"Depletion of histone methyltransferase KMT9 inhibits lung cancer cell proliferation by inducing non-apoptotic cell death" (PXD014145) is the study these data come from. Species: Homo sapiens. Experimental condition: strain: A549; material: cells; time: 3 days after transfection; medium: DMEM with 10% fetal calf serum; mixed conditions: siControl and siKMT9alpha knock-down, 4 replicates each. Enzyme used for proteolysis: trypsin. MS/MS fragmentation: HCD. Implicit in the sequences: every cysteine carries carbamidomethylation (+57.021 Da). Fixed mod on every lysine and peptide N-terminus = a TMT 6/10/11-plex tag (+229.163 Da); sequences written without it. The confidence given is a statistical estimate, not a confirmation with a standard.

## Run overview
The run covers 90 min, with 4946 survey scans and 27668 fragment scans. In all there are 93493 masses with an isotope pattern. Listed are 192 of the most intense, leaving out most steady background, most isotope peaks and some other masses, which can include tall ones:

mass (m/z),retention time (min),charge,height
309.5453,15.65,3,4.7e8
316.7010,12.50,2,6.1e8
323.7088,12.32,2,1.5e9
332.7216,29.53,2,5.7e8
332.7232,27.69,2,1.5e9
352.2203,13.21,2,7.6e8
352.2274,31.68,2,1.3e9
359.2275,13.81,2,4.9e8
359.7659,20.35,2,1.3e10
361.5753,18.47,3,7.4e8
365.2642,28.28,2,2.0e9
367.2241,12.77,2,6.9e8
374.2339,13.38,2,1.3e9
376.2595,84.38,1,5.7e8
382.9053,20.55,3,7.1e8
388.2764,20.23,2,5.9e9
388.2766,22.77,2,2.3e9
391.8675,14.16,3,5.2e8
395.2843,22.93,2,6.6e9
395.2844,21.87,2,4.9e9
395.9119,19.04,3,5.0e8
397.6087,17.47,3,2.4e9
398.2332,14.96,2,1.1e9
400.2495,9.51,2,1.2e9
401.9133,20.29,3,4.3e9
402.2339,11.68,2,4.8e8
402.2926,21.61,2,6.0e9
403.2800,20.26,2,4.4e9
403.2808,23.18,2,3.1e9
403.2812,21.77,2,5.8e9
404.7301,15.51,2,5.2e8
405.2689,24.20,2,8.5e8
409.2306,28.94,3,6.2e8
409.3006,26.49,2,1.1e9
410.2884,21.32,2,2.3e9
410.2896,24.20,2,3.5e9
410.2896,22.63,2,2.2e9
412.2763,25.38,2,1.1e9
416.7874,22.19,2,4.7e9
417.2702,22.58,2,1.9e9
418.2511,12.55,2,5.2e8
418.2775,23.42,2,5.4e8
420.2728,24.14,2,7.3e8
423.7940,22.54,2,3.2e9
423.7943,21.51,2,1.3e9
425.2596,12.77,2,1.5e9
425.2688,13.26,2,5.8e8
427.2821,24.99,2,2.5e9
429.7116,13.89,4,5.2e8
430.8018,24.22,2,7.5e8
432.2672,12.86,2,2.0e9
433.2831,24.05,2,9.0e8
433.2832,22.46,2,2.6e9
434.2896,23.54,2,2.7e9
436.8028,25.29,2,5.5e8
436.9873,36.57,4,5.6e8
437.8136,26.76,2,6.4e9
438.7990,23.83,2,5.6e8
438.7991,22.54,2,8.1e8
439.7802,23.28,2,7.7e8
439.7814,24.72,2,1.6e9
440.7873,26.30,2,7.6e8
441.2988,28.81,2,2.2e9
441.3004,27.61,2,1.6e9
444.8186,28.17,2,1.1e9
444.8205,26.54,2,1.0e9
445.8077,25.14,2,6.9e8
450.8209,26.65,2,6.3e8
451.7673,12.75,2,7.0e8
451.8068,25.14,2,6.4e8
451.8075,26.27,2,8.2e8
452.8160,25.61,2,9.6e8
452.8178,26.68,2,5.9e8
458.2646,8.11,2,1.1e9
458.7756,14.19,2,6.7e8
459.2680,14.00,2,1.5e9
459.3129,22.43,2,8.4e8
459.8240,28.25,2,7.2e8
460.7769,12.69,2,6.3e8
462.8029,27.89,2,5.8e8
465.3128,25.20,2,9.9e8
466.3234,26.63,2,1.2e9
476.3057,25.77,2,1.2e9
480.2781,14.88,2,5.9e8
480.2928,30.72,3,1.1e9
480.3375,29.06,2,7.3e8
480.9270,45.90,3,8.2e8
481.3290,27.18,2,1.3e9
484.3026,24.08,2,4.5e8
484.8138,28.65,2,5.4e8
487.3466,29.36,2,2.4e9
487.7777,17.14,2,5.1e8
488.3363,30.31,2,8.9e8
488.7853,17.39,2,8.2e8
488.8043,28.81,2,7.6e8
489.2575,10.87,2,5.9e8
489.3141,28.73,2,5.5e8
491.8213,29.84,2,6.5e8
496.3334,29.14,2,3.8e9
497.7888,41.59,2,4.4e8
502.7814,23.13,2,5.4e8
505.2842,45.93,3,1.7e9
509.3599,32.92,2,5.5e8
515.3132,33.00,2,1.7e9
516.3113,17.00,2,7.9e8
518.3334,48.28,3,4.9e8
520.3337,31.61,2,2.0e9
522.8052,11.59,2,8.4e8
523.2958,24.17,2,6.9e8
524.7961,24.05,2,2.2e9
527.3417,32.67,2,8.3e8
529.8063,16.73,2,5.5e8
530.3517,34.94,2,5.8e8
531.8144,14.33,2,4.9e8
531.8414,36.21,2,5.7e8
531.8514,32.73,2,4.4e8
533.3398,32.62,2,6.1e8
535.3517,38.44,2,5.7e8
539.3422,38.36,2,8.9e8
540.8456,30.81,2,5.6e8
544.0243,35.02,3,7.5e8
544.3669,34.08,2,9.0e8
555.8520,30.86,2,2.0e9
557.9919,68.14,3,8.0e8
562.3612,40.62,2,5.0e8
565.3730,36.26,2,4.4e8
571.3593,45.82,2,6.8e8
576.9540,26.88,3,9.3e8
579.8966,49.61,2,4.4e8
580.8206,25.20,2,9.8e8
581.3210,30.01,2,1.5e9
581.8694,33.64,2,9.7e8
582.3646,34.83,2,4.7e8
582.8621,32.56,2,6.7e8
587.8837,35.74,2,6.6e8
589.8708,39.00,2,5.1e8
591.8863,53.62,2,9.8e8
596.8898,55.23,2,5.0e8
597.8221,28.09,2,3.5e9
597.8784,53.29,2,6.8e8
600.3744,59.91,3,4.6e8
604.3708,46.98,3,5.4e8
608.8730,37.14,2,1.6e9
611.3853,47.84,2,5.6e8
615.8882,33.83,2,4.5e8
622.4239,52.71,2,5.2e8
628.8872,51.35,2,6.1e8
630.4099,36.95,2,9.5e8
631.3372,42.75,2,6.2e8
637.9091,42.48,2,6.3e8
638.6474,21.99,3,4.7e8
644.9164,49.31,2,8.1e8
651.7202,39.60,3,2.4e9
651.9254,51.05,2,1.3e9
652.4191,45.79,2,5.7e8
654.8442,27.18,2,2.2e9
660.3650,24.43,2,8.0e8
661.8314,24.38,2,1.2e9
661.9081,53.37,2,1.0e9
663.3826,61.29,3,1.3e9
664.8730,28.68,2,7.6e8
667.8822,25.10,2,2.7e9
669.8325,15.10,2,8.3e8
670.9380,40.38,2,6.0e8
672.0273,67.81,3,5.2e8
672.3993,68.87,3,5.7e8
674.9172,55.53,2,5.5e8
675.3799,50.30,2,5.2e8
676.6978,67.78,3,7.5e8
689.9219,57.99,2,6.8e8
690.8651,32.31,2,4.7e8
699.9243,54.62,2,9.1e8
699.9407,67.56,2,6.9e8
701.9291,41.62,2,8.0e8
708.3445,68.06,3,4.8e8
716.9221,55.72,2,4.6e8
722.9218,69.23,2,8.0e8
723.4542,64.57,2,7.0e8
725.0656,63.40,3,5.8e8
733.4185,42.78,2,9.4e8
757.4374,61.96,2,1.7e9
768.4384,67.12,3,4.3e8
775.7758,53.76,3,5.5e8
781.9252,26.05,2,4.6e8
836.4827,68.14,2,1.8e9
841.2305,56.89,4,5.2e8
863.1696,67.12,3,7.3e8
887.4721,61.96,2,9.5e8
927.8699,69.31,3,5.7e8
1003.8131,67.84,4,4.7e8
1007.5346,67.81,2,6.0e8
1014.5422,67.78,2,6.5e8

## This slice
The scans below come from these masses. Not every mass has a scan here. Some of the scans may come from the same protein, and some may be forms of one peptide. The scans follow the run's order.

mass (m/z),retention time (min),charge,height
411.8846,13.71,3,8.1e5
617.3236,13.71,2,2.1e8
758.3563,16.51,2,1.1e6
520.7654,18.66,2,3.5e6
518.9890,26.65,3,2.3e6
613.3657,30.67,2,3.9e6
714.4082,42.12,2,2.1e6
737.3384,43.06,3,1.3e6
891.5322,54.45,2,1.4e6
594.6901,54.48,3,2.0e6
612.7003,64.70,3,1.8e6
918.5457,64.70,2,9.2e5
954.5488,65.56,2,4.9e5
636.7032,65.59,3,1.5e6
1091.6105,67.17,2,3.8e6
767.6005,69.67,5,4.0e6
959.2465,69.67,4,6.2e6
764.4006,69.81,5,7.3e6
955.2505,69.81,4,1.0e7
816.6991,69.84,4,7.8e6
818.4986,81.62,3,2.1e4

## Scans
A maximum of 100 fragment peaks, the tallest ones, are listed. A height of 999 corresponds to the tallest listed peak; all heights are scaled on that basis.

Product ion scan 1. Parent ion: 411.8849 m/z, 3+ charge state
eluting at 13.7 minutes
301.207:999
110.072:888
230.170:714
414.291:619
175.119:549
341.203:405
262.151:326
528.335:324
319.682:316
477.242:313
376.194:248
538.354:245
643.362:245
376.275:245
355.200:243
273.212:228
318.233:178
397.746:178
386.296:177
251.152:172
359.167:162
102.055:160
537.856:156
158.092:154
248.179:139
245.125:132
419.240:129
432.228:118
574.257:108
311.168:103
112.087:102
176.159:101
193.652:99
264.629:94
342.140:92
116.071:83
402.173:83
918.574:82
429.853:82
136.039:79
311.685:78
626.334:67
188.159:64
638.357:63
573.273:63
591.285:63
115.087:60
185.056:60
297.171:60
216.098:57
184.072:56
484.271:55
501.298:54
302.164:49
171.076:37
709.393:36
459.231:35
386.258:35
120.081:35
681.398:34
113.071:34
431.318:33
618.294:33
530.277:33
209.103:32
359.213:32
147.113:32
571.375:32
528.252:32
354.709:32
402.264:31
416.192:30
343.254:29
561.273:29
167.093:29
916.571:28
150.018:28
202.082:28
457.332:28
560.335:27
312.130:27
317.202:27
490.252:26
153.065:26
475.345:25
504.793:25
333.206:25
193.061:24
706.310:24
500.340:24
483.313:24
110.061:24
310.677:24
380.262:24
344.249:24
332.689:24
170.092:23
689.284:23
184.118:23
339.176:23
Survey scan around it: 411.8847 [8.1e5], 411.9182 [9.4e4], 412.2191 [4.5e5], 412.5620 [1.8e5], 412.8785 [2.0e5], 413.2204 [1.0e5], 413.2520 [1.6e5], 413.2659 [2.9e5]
Peaks accounted for: 175.119 -> y1 +R, 262.151 -> y2 +S, 376.194 -> y3 +N, 477.242 -> y4 +T, 591.285 -> y5 +N, 706.310 -> y6 +D, 301.207 -> b1 +A, 414.291 -> b2 +I, 528.335 -> b3 +N, 643.362 -> b4 +D, 158.092 -> y1-NH3, 245.125 -> y2-NH3, 359.167 -> y3-NH3, 459.231 -> y4-H2O, 573.273 -> y5-H2O, 574.257 -> y5-NH3, 689.284 -> y6-NH3, 626.334 -> b4-NH3, 273.212 -> a1, 386.296 -> a2, 500.340 -> a3, 184.072 -> NS-H2O internal, 202.082 -> NS internal, 216.098 -> NT internal, 112.087 -> Imm-R-NH3, 230.170 -> intact tag
First choice: AINDNTNSR
Est. probability: 99%
Source protein: Transmembrane emp24 domain-containing protein 2 (TMED2, Q15363)

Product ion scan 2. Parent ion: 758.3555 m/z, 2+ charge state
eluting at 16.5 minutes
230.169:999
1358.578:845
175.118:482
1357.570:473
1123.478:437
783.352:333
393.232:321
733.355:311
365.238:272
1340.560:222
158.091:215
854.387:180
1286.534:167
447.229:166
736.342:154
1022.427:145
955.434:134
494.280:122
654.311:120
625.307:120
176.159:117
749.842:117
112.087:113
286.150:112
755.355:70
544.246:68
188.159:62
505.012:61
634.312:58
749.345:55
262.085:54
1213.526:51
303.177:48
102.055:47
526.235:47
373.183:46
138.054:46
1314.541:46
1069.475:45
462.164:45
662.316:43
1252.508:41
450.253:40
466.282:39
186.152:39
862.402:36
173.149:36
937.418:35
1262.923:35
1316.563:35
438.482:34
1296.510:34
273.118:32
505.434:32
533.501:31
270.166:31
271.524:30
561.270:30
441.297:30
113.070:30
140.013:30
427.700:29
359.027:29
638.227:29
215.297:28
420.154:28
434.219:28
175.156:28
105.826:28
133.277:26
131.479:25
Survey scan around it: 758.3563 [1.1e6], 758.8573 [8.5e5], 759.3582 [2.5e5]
Peaks accounted for: 175.118 -> y1 +R, 303.177 -> y3 +GA, 447.229 -> y5 +GS, 561.270 -> y6 +N, 662.316 -> y7 +T, 733.355 -> y8 +A, 862.402 -> y9 +E, 1022.427 -> y10 +C, 1123.478 -> y11 +T, 393.232 -> b1 +Y, 494.280 -> b2 +T, 654.311 -> b3 +C, 783.352 -> b4 +E, 854.387 -> b5 +A, 955.434 -> b6 +T, 1069.475 -> b7 +N, 1213.526 -> b9 +GS, 158.091 -> y1-NH3, 286.150 -> y3-NH3, 373.183 -> y4-NH3, 544.246 -> y6-NH3, 937.418 -> b6-H2O, 365.238 -> a1, 466.282 -> a2, 755.355 -> a4, 749.345 -> p-H2O++, 749.842 -> p-NH3++, 262.085 -> TC internal, 273.118 -> TNG internal, 462.164 -> TCEA internal, 102.055 -> Imm-E, 112.087 -> Imm-R-NH3, 230.169 -> intact tag
First choice: YTCEATNGSGAR
Est. probability: 99%
Source protein: Myosin light chain kinase, smooth muscle (MYLK, Q15746)

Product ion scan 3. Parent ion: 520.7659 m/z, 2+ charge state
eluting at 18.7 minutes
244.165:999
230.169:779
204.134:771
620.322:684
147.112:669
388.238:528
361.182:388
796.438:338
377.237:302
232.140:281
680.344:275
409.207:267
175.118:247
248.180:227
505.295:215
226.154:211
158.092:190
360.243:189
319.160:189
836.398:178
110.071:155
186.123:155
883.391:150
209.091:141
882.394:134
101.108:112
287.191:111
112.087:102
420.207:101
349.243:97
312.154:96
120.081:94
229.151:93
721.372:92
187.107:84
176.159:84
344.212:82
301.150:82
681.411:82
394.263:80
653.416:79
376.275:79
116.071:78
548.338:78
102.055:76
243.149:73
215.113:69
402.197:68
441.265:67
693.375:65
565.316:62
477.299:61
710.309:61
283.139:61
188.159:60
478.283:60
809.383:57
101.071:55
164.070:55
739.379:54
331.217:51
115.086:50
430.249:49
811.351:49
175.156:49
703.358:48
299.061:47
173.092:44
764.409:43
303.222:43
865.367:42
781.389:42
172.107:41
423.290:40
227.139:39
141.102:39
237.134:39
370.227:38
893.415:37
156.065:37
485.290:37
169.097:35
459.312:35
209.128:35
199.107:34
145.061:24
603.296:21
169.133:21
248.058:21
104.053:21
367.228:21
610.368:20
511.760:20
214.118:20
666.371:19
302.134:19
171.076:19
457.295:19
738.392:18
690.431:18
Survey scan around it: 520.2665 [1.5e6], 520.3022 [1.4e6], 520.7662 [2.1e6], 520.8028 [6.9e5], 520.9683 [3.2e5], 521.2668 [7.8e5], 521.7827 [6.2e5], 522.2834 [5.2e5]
Peaks accounted for: 175.118 -> y1 +R, 232.140 -> y2 +G, 361.182 -> y3 +E, 710.309 -> y6 +FSD, 331.217 -> b1 +T, 478.283 -> b2 +F, 565.316 -> b3 +S, 680.344 -> b4 +D, 809.383 -> b5 +E, 158.092 -> y1-NH3, 215.113 -> y2-NH3, 303.222 -> a1, 781.389 -> a5, 511.760 -> p-H2O++, 102.055 -> Imm-E, 112.087 -> Imm-R-NH3, 120.081 -> Imm-F, 230.169 -> intact tag
First choice: TFSDEGR
Est. probability: 90%
Source protein: Zinc finger and BTB domain-containing protein 14 (ZBTB14, O43829)

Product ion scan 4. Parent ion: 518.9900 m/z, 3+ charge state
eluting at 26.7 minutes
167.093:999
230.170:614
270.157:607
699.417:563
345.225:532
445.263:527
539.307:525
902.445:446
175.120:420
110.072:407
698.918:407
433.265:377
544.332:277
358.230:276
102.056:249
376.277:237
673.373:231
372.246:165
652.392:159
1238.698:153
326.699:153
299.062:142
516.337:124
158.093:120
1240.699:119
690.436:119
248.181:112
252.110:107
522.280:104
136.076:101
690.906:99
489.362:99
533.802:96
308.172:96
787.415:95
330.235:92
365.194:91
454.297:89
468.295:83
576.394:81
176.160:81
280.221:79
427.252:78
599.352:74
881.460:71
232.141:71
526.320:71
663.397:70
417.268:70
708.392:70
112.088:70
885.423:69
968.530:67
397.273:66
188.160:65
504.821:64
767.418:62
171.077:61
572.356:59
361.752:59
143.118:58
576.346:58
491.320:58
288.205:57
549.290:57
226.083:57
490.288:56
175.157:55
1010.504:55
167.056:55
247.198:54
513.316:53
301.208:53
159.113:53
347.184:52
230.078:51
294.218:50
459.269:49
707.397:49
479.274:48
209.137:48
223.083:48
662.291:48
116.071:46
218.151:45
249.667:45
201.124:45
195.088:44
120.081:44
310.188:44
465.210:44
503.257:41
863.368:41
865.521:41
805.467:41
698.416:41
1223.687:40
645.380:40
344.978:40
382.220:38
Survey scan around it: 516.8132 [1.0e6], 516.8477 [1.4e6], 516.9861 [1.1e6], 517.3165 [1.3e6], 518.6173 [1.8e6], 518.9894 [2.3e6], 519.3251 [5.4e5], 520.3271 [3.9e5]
Peaks accounted for: 376.277 -> y1 +K, 489.362 -> y2 +L, 576.394 -> y3 +S, 690.436 -> y4 +N, 805.467 -> y5 +D, 968.530 -> y6 +Y, 294.218 -> b1++ +K, 865.521 -> b3 +YD, 433.265 -> b3++, 490.288 -> b4++ +N, 533.802 -> b5++ +S, 513.316 -> p-NH3+++, 136.076 -> Imm-Y, 230.170 -> intact tag
First choice: KYDNSLK
Est. probability: 85%
Source protein: Glyceraldehyde-3-phosphate dehydrogenase (GAPDH, P04406)

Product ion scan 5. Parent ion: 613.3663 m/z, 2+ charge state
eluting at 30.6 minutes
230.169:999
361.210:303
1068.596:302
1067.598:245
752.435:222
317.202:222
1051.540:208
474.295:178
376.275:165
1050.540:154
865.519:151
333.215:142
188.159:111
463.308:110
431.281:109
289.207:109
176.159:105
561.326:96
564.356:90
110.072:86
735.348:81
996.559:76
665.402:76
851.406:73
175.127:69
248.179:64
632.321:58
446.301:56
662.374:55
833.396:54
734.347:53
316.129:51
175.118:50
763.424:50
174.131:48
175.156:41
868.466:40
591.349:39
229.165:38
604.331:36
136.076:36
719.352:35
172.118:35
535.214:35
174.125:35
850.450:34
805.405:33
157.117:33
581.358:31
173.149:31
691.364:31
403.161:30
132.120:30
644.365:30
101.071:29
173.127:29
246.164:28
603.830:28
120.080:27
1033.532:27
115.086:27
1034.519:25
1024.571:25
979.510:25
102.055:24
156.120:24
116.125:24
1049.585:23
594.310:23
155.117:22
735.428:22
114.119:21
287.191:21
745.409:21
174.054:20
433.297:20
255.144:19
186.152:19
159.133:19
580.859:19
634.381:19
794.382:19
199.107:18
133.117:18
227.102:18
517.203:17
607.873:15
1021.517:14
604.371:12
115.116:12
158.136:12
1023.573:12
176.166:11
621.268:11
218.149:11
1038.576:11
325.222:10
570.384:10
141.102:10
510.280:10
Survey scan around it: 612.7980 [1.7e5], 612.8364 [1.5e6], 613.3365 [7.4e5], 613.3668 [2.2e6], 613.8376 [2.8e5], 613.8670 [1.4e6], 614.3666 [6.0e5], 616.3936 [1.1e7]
Peaks accounted for: 376.275 -> y1 +K, 463.308 -> y2 +S, 564.356 -> y3 +T, 665.402 -> y4 +T, 752.435 -> y5 +S, 865.519 -> y6 +I, 361.210 -> b1 +M, 474.295 -> b2 +I, 561.326 -> b3 +S, 662.374 -> b4 +T, 763.424 -> b5 +T, 850.450 -> b6 +S, 644.365 -> b4-H2O, 745.409 -> b5-H2O, 333.215 -> a1, 446.301 -> a2, 634.381 -> a4, 735.428 -> a5, 230.169 -> intact tag
First choice: MISTTSK
Est. probability: 99%
Source protein: Nucleosome-remodeling factor subunit BPTF (BPTF, Q12830)

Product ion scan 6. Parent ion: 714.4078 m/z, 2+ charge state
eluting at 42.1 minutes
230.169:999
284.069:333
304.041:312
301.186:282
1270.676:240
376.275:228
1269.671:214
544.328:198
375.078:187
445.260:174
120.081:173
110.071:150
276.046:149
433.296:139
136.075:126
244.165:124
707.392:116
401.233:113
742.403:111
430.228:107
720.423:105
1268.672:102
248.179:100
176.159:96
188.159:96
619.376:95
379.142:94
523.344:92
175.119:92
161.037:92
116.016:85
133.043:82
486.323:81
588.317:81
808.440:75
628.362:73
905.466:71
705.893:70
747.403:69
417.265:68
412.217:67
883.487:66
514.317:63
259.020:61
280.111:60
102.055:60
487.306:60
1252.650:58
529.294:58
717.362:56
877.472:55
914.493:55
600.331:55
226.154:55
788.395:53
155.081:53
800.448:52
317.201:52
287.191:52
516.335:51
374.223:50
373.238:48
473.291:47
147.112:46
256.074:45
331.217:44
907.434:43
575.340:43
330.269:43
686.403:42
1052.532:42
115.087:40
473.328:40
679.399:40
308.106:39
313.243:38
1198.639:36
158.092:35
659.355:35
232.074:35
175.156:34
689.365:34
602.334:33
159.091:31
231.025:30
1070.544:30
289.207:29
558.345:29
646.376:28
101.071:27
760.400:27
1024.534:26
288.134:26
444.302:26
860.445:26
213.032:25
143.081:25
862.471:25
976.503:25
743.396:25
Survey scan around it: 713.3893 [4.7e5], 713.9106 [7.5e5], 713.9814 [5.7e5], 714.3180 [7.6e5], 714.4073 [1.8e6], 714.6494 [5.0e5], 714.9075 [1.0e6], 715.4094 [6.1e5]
Peaks accounted for: 376.275 -> y1 +K, 523.344 -> y2 +F, 686.403 -> y3 +Y, 800.448 -> y4 +N, 914.493 -> y5 +N, 287.191 -> b1 +G, 401.233 -> b2 +N, 514.317 -> b3 +I, 628.362 -> b4 +N, 742.403 -> b5 +N, 905.466 -> b6 +Y, 1052.532 -> b7 +F, 373.238 -> a2, 486.323 -> a3, 877.472 -> a6, 1024.534 -> a7, 705.893 -> p-NH3++, 120.081 -> Imm-F, 136.075 -> Imm-Y, 230.169 -> intact tag
First choice: GNINNYFK
Est. probability: 99%
Source protein: Nucleosome-remodeling factor subunit BPTF (BPTF, Q12830)

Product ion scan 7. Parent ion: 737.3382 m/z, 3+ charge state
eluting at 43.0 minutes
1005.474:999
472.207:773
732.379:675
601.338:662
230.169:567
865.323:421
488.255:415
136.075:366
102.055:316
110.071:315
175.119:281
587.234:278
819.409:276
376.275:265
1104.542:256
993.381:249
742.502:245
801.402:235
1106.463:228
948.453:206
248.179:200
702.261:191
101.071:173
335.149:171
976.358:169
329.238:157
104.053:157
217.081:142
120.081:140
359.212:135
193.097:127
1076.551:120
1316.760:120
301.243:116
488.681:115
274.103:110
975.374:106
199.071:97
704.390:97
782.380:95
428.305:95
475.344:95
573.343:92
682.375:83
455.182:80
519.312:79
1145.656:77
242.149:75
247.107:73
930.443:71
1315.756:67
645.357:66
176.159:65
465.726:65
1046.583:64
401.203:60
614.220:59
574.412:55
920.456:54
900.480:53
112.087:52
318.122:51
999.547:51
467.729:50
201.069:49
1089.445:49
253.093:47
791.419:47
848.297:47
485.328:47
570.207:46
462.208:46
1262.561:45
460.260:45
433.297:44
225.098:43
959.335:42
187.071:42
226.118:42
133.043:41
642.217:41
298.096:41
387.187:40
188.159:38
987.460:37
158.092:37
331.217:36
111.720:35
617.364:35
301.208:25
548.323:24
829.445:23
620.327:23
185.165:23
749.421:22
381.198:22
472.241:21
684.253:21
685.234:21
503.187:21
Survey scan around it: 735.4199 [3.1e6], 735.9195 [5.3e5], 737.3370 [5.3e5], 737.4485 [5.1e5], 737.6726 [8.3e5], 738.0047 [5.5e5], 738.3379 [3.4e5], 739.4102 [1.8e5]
Peaks accounted for: 175.119 -> y1 +R, 335.149 -> y2 +C, 472.207 -> y3 +H, 587.234 -> y4 +D, 702.261 -> y5 +D, 865.323 -> y6 +Y, 993.381 -> y7 +Q, 1106.463 -> y8 +I, 1262.561 -> y10 +GV, 359.212 -> b1 +E, 488.255 -> b2 +E, 601.338 -> b3 +L, 732.379 -> b4 +M, 819.409 -> b5 +S, 948.453 -> b6 +E, 1005.474 -> b7 +G, 1104.542 -> b8 +V, 158.092 -> y1-NH3, 318.122 -> y2-NH3, 455.182 -> y3-NH3, 570.207 -> y4-NH3, 684.253 -> y5-H2O, 685.234 -> y5-NH3, 848.297 -> y6-NH3, 975.374 -> y7-H2O, 976.358 -> y7-NH3, 488.681 -> y7-NH3++, 1089.445 -> y8-NH3, 801.402 -> b5-H2O, 930.443 -> b6-H2O, 987.460 -> b7-H2O, 331.217 -> a1, 460.260 -> a2, 573.343 -> a3, 791.419 -> a5, 920.456 -> a6, 1076.551 -> a8, 187.071 -> EG internal, 199.071 -> SE-H2O internal, 217.081 -> SE internal, 225.098 -> DH-CO internal, 242.149 -> IQ internal, 253.093 -> DH internal, 274.103 -> SEG internal, 298.096 -> HC internal, 101.071 -> Imm-Q, 102.055 -> Imm-E, 104.053 -> Imm-M, 110.071 -> Imm-H, 112.087 -> Imm-R-NH3, 133.043 -> Imm-C(cam), 136.075 -> Imm-Y, 230.169 -> intact tag
First choice: EELMSEGVIQYDDHCR
Est. probability: 99%
Source protein: Nucleosome-remodeling factor subunit BPTF (BPTF, Q12830)

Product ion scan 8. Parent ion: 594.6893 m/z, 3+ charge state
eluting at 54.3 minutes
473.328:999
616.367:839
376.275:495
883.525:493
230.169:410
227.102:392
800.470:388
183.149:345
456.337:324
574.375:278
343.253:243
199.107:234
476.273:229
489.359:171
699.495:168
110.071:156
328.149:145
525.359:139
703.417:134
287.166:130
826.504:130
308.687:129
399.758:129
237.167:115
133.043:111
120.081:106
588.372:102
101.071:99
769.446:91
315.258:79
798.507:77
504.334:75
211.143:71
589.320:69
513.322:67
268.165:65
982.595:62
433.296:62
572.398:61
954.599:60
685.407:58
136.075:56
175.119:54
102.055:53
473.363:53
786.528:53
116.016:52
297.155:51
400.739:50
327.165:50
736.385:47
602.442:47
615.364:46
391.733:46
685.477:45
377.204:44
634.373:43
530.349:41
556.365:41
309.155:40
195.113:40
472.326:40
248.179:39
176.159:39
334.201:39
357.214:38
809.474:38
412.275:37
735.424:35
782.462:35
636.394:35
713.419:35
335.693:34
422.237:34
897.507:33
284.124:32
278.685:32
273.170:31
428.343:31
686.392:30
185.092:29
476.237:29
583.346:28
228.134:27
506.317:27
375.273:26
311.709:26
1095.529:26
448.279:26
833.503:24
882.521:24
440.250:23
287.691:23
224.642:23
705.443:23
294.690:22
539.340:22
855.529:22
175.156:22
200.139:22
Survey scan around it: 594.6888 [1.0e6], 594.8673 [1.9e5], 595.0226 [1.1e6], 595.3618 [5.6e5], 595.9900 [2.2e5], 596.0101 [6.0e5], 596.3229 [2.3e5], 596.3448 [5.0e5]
Peaks accounted for: 376.275 -> y1 +K, 473.328 -> y2 +P, 237.167 -> y2++, 574.375 -> y3 +T, 287.691 -> y3++, 703.417 -> y4 +E, 800.470 -> y5 +P, 400.739 -> y5++, 343.253 -> b1 +I, 456.337 -> b2 +I, 616.367 -> b3 +C, 713.419 -> b4 +P, 826.504 -> b5 +I, 883.525 -> b6 +G, 982.595 -> b7 +V, 556.365 -> y3-H2O, 278.685 -> y3-H2O++, 685.407 -> y4-H2O, 686.392 -> y4-NH3, 782.462 -> y5-H2O, 391.733 -> y5-H2O++, 315.258 -> a1, 428.343 -> a2, 588.372 -> a3, 798.507 -> a5, 855.529 -> a6, 954.599 -> a7, 183.149 -> PI-CO internal, 199.107 -> TP internal, 211.143 -> PI internal, 227.102 -> PE internal, 268.165 -> PIG internal, 328.149 -> PET internal, 102.055 -> Imm-E, 133.043 -> Imm-C(cam), 230.169 -> intact tag
First choice: IICPIGVPETPK
Est. probability: 99%
Source protein: Nucleosome-remodeling factor subunit BPTF (BPTF, Q12830)

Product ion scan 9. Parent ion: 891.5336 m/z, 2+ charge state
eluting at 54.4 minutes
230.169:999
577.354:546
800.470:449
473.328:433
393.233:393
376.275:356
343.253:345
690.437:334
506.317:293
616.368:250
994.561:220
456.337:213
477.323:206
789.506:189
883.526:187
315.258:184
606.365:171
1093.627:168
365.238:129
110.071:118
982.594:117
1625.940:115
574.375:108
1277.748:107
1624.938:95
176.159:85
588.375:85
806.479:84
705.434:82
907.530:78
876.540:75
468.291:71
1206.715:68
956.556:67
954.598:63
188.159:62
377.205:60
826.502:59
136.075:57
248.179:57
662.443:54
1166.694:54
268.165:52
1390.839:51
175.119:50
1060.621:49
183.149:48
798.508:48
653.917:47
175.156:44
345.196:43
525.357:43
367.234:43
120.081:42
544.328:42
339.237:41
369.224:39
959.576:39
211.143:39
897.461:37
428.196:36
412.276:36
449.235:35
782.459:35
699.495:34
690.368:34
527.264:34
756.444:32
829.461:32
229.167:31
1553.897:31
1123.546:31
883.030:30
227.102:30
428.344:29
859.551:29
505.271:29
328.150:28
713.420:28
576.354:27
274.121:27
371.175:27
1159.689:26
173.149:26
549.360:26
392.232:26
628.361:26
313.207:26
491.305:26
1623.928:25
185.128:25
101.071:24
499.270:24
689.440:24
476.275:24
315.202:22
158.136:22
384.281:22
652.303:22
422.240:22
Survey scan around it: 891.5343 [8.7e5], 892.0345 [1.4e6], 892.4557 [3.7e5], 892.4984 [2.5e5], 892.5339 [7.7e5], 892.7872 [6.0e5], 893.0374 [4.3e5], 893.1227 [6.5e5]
The same neutral mass as scan 8, in a different charge state and at about the same time. Shared peaks include that scan's b4, b5, b6, b7, y1, y2, y3 and y5.
Peaks accounted for: 376.275 -> y1 +K, 473.328 -> y2 +P, 574.375 -> y3 +T, 800.470 -> y5 +PE, 956.556 -> y7 +GV, 1166.694 -> y9 +PI, 343.253 -> b1 +I, 456.337 -> b2 +I, 616.368 -> b3 +C, 713.420 -> b4 +P, 826.502 -> b5 +I, 883.526 -> b6 +G, 982.594 -> b7 +V, 782.459 -> y5-H2O, 315.258 -> a1, 428.344 -> a2, 588.375 -> a3, 798.508 -> a5, 954.598 -> a7, 268.165 -> PIG internal, 328.150 -> PET internal, 367.234 -> PIGV internal, 371.175 -> ICP internal, 428.196 -> CPIG internal, 230.169 -> intact tag
First choice: IICPIGVPETPK
Est. probability: 99%
Source protein: Nucleosome-remodeling factor subunit BPTF (BPTF, Q12830)

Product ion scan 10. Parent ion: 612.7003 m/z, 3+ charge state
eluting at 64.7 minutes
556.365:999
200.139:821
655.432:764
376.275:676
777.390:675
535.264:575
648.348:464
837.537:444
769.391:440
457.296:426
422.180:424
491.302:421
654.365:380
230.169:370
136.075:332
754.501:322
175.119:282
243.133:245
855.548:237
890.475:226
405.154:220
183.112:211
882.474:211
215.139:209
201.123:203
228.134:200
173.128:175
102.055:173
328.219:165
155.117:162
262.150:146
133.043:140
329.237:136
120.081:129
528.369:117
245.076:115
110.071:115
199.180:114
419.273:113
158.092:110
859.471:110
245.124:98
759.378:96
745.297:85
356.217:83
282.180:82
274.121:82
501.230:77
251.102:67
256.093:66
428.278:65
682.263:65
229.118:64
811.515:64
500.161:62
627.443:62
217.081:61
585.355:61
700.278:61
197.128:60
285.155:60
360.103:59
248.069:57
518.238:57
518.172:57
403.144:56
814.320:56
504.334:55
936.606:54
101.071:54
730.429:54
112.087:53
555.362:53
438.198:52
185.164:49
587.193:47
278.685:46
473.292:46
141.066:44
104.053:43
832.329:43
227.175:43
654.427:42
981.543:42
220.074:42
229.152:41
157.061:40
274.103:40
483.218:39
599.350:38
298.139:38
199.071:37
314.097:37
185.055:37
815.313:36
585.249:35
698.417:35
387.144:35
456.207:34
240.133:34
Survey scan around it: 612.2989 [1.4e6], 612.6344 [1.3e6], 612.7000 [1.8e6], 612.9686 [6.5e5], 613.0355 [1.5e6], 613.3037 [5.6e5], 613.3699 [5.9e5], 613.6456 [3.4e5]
Peaks accounted for: 376.275 -> y1 +K, 491.302 -> y2 +D, 654.365 -> y3 +Y, 769.391 -> y4 +D, 882.474 -> y5 +L, 981.543 -> y6 +V, 329.237 -> b1 +V, 457.296 -> b2 +Q, 556.365 -> b3 +V, 655.432 -> b4 +V, 754.501 -> b5 +V, 855.548 -> b6 +T, 473.292 -> y2-H2O, 837.537 -> b6-H2O, 936.606 -> b7-H2O, 528.369 -> a3, 101.071 -> Imm-Q, 136.075 -> Imm-Y, 230.169 -> intact tag
First choice: VQVVVTVLDYDK
Est. probability: 99%
Source protein: Synaptotagmin-1 (SYT1, P21579) (or a close relative)

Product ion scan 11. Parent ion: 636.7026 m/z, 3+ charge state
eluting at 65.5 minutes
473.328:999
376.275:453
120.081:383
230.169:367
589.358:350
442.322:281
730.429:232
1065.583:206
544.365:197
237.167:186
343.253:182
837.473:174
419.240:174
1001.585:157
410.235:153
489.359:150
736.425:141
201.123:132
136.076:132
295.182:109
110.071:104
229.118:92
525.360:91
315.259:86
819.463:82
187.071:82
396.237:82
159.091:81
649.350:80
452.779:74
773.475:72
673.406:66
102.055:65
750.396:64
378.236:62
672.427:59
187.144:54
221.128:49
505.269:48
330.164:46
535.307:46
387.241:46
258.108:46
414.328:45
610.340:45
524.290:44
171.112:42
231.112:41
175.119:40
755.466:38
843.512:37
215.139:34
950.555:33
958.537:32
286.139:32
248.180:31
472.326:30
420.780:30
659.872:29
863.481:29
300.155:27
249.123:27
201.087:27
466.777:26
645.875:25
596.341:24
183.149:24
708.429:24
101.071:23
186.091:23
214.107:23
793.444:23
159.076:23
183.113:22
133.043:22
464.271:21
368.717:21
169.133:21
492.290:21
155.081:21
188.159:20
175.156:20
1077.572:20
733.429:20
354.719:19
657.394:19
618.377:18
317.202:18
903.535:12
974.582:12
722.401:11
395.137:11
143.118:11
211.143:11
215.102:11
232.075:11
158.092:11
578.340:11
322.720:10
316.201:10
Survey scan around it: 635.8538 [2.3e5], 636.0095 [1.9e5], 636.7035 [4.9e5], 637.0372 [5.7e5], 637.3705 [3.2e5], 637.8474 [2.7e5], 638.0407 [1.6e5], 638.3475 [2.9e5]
Peaks accounted for: 376.275 -> y1 +K, 473.328 -> y2 +P, 237.167 -> y2++, 544.365 -> y3 +A, 673.406 -> y4 +E, 730.429 -> y5 +G, 843.512 -> y6 +I, 958.537 -> y7 +D, 343.253 -> b1 +I, 442.322 -> b2 +V, 589.358 -> b3 +M[+15.9949], 736.425 -> b4 +F, 837.473 -> b5 +T, 950.555 -> b6 +I, 1065.583 -> b7 +D, 525.360 -> b3-CH4SO, 672.427 -> b4-CH4SO, 773.475 -> b5-CH4SO, 819.463 -> b5-H2O, 1001.585 -> b7-CH4SO, 315.259 -> a1, 414.328 -> a2, 708.429 -> a4, 143.118 -> IG-CO internal, 159.076 -> GE-CO internal, 171.112 -> IG internal, 187.071 -> GE internal, 187.144 -> TI-CO internal, 201.087 -> EA internal, 201.123 -> ID-CO internal, 215.139 -> TI internal, 221.128 -> FT-CO internal, 229.118 -> ID internal, 231.112 -> FT-H2O internal, 249.123 -> FT internal, 258.108 -> GEA internal, 286.139 -> DIG internal, 300.155 -> IGE internal, 330.164 -> TID internal, 102.055 -> Imm-E, 120.081 -> Imm-F, 230.169 -> intact tag
First choice: IVM[+15.9949]FTIDIGEAPK
Est. probability: 99%
Source protein: Transmembrane emp24 domain-containing protein 2 (TMED2, Q15363)

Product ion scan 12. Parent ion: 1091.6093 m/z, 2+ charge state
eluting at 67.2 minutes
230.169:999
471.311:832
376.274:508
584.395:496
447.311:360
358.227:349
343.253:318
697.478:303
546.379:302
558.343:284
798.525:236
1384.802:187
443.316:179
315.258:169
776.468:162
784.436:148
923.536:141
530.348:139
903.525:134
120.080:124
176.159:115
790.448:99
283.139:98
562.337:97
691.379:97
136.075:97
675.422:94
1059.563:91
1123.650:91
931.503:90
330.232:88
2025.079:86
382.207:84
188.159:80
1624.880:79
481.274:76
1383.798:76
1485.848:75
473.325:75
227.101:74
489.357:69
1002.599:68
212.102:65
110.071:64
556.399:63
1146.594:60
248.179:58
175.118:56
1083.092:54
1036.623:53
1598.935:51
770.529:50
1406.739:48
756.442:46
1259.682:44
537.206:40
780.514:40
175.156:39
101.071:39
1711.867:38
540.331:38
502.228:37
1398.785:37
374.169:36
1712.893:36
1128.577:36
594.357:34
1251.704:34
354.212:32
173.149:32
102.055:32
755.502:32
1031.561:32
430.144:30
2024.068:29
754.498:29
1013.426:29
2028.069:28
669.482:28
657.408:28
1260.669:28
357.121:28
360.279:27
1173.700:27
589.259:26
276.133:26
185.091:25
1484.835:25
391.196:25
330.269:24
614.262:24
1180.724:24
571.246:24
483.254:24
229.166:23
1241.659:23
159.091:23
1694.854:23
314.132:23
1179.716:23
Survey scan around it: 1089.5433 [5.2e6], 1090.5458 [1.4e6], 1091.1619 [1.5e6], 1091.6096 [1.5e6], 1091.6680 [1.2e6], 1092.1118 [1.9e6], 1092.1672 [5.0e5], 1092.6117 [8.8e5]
Peaks accounted for: 376.274 -> y1 +K, 489.357 -> y2 +L, 546.379 -> y3 +G, 675.422 -> y4 +E, 776.468 -> y5 +T, 923.536 -> y6 +F, 1036.623 -> y7 +L, 1123.650 -> y8 +S, 1251.704 -> y9 +Q, 1398.785 -> y10 +F, 1624.880 -> y12 +PE, 343.253 -> b1 +L, 471.311 -> b2 +Q, 558.343 -> b3 +S, 784.436 -> b5 +PE, 931.503 -> b6 +F, 1059.563 -> b7 +Q, 1146.594 -> b8 +S, 1259.682 -> b9 +L, 1406.739 -> b10 +F, 657.408 -> y4-H2O, 691.379 -> y10-NH3++, 540.331 -> b3-H2O, 1128.577 -> b8-H2O, 1241.659 -> b9-H2O, 315.258 -> a1, 443.316 -> a2, 530.348 -> a3, 756.442 -> a5, 1031.561 -> a7, 1083.092 -> p-NH3++, 185.091 -> SP internal, 227.101 -> PE internal, 276.133 -> FQ internal, 314.132 -> SPE internal, 374.169 -> PEF internal, 502.228 -> PEFQ internal, 589.259 -> PEFQS internal, 101.071 -> Imm-Q, 102.055 -> Imm-E, 120.080 -> Imm-F, 230.169 -> intact tag
First choice: LQSPEFQSLFTEGLK
Est. probability: 99%
Source protein: CCA tRNA nucleotidyltransferase 1, mitochondrial (TRNT1, Q96Q11)

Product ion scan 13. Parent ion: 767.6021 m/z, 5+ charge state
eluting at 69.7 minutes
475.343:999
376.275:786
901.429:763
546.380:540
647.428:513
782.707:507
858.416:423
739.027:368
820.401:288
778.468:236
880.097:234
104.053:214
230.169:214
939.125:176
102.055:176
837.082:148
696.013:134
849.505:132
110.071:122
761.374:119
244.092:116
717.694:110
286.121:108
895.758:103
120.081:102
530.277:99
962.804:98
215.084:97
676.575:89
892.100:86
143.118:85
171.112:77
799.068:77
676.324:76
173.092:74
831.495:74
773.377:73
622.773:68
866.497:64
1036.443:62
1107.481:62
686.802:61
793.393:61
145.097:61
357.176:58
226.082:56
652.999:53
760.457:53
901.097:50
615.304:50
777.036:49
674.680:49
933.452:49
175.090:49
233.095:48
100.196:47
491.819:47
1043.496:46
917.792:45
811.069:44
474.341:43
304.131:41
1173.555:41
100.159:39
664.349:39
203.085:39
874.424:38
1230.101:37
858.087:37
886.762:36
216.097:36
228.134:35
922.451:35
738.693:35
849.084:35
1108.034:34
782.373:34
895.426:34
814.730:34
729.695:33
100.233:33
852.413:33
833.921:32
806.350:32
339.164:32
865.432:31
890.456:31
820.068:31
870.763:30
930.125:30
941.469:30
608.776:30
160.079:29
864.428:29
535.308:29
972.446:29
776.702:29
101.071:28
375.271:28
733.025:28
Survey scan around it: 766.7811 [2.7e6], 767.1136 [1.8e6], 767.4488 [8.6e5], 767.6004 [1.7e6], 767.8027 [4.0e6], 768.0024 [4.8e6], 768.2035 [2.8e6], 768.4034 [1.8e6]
Peaks accounted for: 376.275 -> y1 +K, 475.343 -> y2 +V, 546.380 -> y3 +A, 647.428 -> y4 +T, 778.468 -> y5 +M, 849.505 -> y6 +A, 530.277 -> b3 +GQD, 806.350 -> b5 +M[+15.9949]E, 1036.443 -> b7 +TE, 1107.481 -> b8 +A, 622.773 -> b9++ +H, 686.802 -> b10++ +Q, 922.451 -> b12++ +NK, 615.304 -> b12+++, 652.999 -> b13+++ +L, 696.013 -> b14+++ +E, 1108.034 -> b15++ +E, 739.027 -> b15+++, 1173.555 -> b16++ +M, 782.707 -> b16+++, 1230.101 -> b17++ +I, 820.401 -> b17+++, 858.416 -> b18+++ +N, 901.429 -> b19+++ +E, 939.125 -> b20+++ +L, 962.804 -> b21+++ +A, 760.457 -> y5-H2O, 831.495 -> y6-H2O, 972.446 -> b7-CH4SO, 143.118 -> AV-CO internal, 145.097 -> TA-CO internal, 171.112 -> AV internal, 173.092 -> TA internal, 175.090 -> AM-CO internal, 203.085 -> AM internal, 215.084 -> MT-H2O internal, 216.097 -> QD-CO internal, 228.134 -> IN internal, 233.095 -> MT internal, 244.092 -> QD internal, 286.121 -> AMT-H2O internal, 304.131 -> AMT internal, 339.164 -> INE-H2O internal, 357.176 -> INE internal, 101.071 -> Imm-Q, 102.055 -> Imm-E, 104.053 -> Imm-M, 110.071 -> Imm-H, 230.169 -> intact tag
First choice: GQDM[+15.9949]ETEAHQNKLEEMINELAVAMTAVK
Est. probability: 99%
Source protein: Transmembrane emp24 domain-containing protein 2 (TMED2, Q15363)

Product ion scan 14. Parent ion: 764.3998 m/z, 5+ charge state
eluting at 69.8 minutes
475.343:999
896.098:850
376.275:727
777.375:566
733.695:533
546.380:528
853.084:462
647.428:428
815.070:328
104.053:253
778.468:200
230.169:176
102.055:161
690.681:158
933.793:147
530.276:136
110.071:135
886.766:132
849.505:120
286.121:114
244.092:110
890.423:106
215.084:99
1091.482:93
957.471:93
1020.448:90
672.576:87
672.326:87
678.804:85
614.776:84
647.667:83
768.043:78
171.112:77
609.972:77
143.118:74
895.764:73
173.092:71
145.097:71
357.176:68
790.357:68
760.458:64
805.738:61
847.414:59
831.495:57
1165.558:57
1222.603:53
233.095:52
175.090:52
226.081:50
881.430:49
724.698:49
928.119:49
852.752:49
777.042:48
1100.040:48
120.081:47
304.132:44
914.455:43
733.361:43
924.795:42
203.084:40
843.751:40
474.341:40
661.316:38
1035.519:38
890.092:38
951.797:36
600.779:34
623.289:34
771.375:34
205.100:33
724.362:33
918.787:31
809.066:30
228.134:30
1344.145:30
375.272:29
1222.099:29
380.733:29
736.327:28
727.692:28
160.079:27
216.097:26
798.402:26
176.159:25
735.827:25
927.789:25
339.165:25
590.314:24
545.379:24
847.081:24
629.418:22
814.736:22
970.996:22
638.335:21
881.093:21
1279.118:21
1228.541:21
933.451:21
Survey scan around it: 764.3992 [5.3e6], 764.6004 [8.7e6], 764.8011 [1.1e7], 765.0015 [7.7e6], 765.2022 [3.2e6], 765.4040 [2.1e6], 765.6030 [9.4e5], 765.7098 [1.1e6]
Relative to scan 13, this peptide measures about 16.01 Da lighter. Shared peaks include scan 13's b3, y1, y2, y3, y4, y5 and y6. Shifted by that mass, divided by the ion's charge: that scan's b7 to 1020.448, b8 to 1091.482, b9++ to 614.776, b10++ to 678.804, b12++ to 914.455.
Peaks accounted for: 376.275 -> y1 +K, 475.343 -> y2 +V, 546.380 -> y3 +A, 647.428 -> y4 +T, 778.468 -> y5 +M, 849.505 -> y6 +A, 530.276 -> b3 +GQD, 661.316 -> b4 +M, 790.357 -> b5 +E, 1020.448 -> b7 +TE, 1091.482 -> b8 +A, 1228.541 -> b9 +H, 614.776 -> b9++, 678.804 -> b10++ +Q, 735.827 -> b11++ +N, 914.455 -> b12++ +K, 609.972 -> b12+++, 970.996 -> b13++ +L, 647.667 -> b13+++, 1035.519 -> b14++ +E, 690.681 -> b14+++, 1100.040 -> b15++ +E, 733.695 -> b15+++, 1165.558 -> b16++ +M, 777.375 -> b16+++, 1222.099 -> b17++ +I, 815.070 -> b17+++, 1279.118 -> b18++ +N, 853.084 -> b18+++, 896.098 -> b19+++ +E, 933.793 -> b20+++ +L, 957.471 -> b21+++ +A, 629.418 -> y4-H2O, 760.458 -> y5-H2O, 380.733 -> y5-H2O++, 831.495 -> y6-H2O, 143.118 -> AV-CO internal, 145.097 -> TA-CO internal, 171.112 -> AV internal, 173.092 -> TA internal, 175.090 -> AM-CO internal, 203.084 -> AM internal, 205.100 -> MT-CO internal, 215.084 -> MT-H2O internal, 216.097 -> QD-CO internal, 228.134 -> IN internal, 233.095 -> MT internal, 244.092 -> QD internal, 286.121 -> AMT-H2O internal, 304.132 -> AMT internal, 339.165 -> INE-H2O internal, 357.176 -> INE internal, 102.055 -> Imm-E, 104.053 -> Imm-M, 110.071 -> Imm-H, 230.169 -> intact tag, 736.327 -> b11++ isotope, 1222.603 -> b17++ isotope
First choice: GQDMETEAHQNKLEEMINELAVAMTAVK
Est. probability: 99%
Source protein: Transmembrane emp24 domain-containing protein 2 (TMED2, Q15363)

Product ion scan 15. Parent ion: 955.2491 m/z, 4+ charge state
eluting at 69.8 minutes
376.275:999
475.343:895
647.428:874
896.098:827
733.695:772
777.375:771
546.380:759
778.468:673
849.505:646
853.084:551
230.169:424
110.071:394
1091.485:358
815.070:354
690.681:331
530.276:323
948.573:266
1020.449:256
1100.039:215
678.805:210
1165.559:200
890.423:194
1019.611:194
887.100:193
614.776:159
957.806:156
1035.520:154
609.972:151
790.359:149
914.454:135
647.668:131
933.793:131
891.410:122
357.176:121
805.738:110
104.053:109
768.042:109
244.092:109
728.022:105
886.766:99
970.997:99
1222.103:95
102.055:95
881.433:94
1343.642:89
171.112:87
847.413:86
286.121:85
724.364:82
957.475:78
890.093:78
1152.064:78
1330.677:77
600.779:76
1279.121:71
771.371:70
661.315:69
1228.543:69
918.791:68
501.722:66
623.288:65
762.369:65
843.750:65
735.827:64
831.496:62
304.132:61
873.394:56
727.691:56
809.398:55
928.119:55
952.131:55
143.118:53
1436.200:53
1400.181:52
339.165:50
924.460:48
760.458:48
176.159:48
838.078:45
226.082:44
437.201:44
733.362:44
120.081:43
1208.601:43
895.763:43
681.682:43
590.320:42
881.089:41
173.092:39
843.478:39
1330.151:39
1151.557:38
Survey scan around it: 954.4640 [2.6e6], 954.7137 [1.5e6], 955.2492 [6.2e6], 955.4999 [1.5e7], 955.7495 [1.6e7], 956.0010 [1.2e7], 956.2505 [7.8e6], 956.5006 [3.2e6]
Same neutral mass as scan 14, in a different charge state and at about the same time. Shared peaks include that scan's b20+++, b21+++, y1, y2, y3, y4, y5 and y6.
Peaks accounted for: 376.275 -> y1 +K, 475.343 -> y2 +V, 546.380 -> y3 +A, 647.428 -> y4 +T, 778.468 -> y5 +M, 849.505 -> y6 +A, 948.573 -> y7 +V, 1019.611 -> y8 +A, 530.276 -> b3 +GQD, 661.315 -> b4 +M, 790.359 -> b5 +E, 891.410 -> b6 +T, 1020.449 -> b7 +E, 1091.485 -> b8 +A, 1228.543 -> b9 +H, 614.776 -> b9++, 678.805 -> b10++ +Q, 735.827 -> b11++ +N, 914.454 -> b12++ +K, 609.972 -> b12+++, 970.997 -> b13++ +L, 647.668 -> b13+++, 1035.520 -> b14++ +E, 690.681 -> b14+++, 1100.039 -> b15++ +E, 733.695 -> b15+++, 1165.559 -> b16++ +M, 777.375 -> b16+++, 1222.103 -> b17++ +I, 815.070 -> b17+++, 1279.121 -> b18++ +N, 853.084 -> b18+++, 1343.642 -> b19++ +E, 896.098 -> b19+++, 1400.181 -> b20++ +L, 933.793 -> b20+++, 957.475 -> b21+++ +A, 760.458 -> y5-H2O, 831.496 -> y6-H2O, 873.394 -> b6-H2O, 762.369 -> a5, 143.118 -> AV-CO internal, 171.112 -> AV internal, 173.092 -> TA internal, 244.092 -> QD internal, 286.121 -> AMT-H2O internal, 304.132 -> AMT internal, 339.165 -> INE-H2O internal, 357.176 -> INE internal, 102.055 -> Imm-E, 104.053 -> Imm-M, 110.071 -> Imm-H, 230.169 -> intact tag, 957.806 -> b21+++ isotope
First choice: GQDMETEAHQNKLEEMINELAVAMTAVK
Est. probability: 99%
Source protein: Transmembrane emp24 domain-containing protein 2 (TMED2, Q15363)

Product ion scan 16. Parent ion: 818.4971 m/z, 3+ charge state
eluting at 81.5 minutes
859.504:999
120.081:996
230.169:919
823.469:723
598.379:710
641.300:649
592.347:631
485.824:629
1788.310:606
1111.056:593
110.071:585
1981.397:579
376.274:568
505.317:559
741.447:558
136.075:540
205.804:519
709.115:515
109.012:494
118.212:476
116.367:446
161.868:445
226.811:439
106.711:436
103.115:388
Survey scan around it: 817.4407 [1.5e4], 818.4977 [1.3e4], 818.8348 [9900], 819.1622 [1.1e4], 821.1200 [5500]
Peaks accounted for: -
First choice: no reliable match

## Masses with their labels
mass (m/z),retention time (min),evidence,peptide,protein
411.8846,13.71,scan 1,AINDNTNSR,TMED2
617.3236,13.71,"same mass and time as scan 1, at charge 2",AINDNTNSR,TMED2
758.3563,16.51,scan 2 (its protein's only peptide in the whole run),YTCEATNGSGAR,MYLK (rests on one peptide)
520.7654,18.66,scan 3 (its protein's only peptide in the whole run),TFSDEGR,ZBTB14 (rests on one peptide)
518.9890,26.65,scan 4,KYDNSLK,GAPDH
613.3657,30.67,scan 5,MISTTSK,BPTF
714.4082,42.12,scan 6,GNINNYFK,BPTF
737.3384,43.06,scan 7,EELMSEGVIQYDDHCR,BPTF
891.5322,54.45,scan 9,IICPIGVPETPK,BPTF
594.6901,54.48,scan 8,IICPIGVPETPK,BPTF
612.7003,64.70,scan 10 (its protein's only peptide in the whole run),VQVVVTVLDYDK,SYT1 (or a close relative) (rests on one peptide)
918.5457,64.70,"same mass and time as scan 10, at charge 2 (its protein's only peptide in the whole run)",VQVVVTVLDYDK,SYT1 (or a close relative) (rests on one peptide)
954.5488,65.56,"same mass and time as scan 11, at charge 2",IVM[+15.9949]FTIDIGEAPK,TMED2
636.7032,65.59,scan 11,IVM[+15.9949]FTIDIGEAPK,TMED2
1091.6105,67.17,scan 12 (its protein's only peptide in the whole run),LQSPEFQSLFTEGLK,TRNT1 (rests on one peptide)
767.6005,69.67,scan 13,GQDM[+15.9949]ETEAHQNKLEEMINELAVAMTAVK,TMED2
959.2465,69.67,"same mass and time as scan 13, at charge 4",GQDM[+15.9949]ETEAHQNKLEEMINELAVAMTAVK,TMED2
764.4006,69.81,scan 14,GQDMETEAHQNKLEEMINELAVAMTAVK,TMED2
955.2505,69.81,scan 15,GQDMETEAHQNKLEEMINELAVAMTAVK,TMED2
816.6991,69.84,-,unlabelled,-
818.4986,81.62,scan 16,unlabelled,-

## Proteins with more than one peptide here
- Scans 1, 11, 13, 14 and 15: 3 peptides of Transmembrane emp24 domain-containing protein 2 (TMED2, Q15363). These scans cover residues 105-145 and 160-168 of its 201 residues.
- Scans 5, 6, 7, 8 and 9: 4 peptides of Nucleosome-remodeling factor subunit BPTF (BPTF, Q12830). These scans cover residues 379-394, 834-841, 1967-1978 and 2854-2860 of its 3046 residues.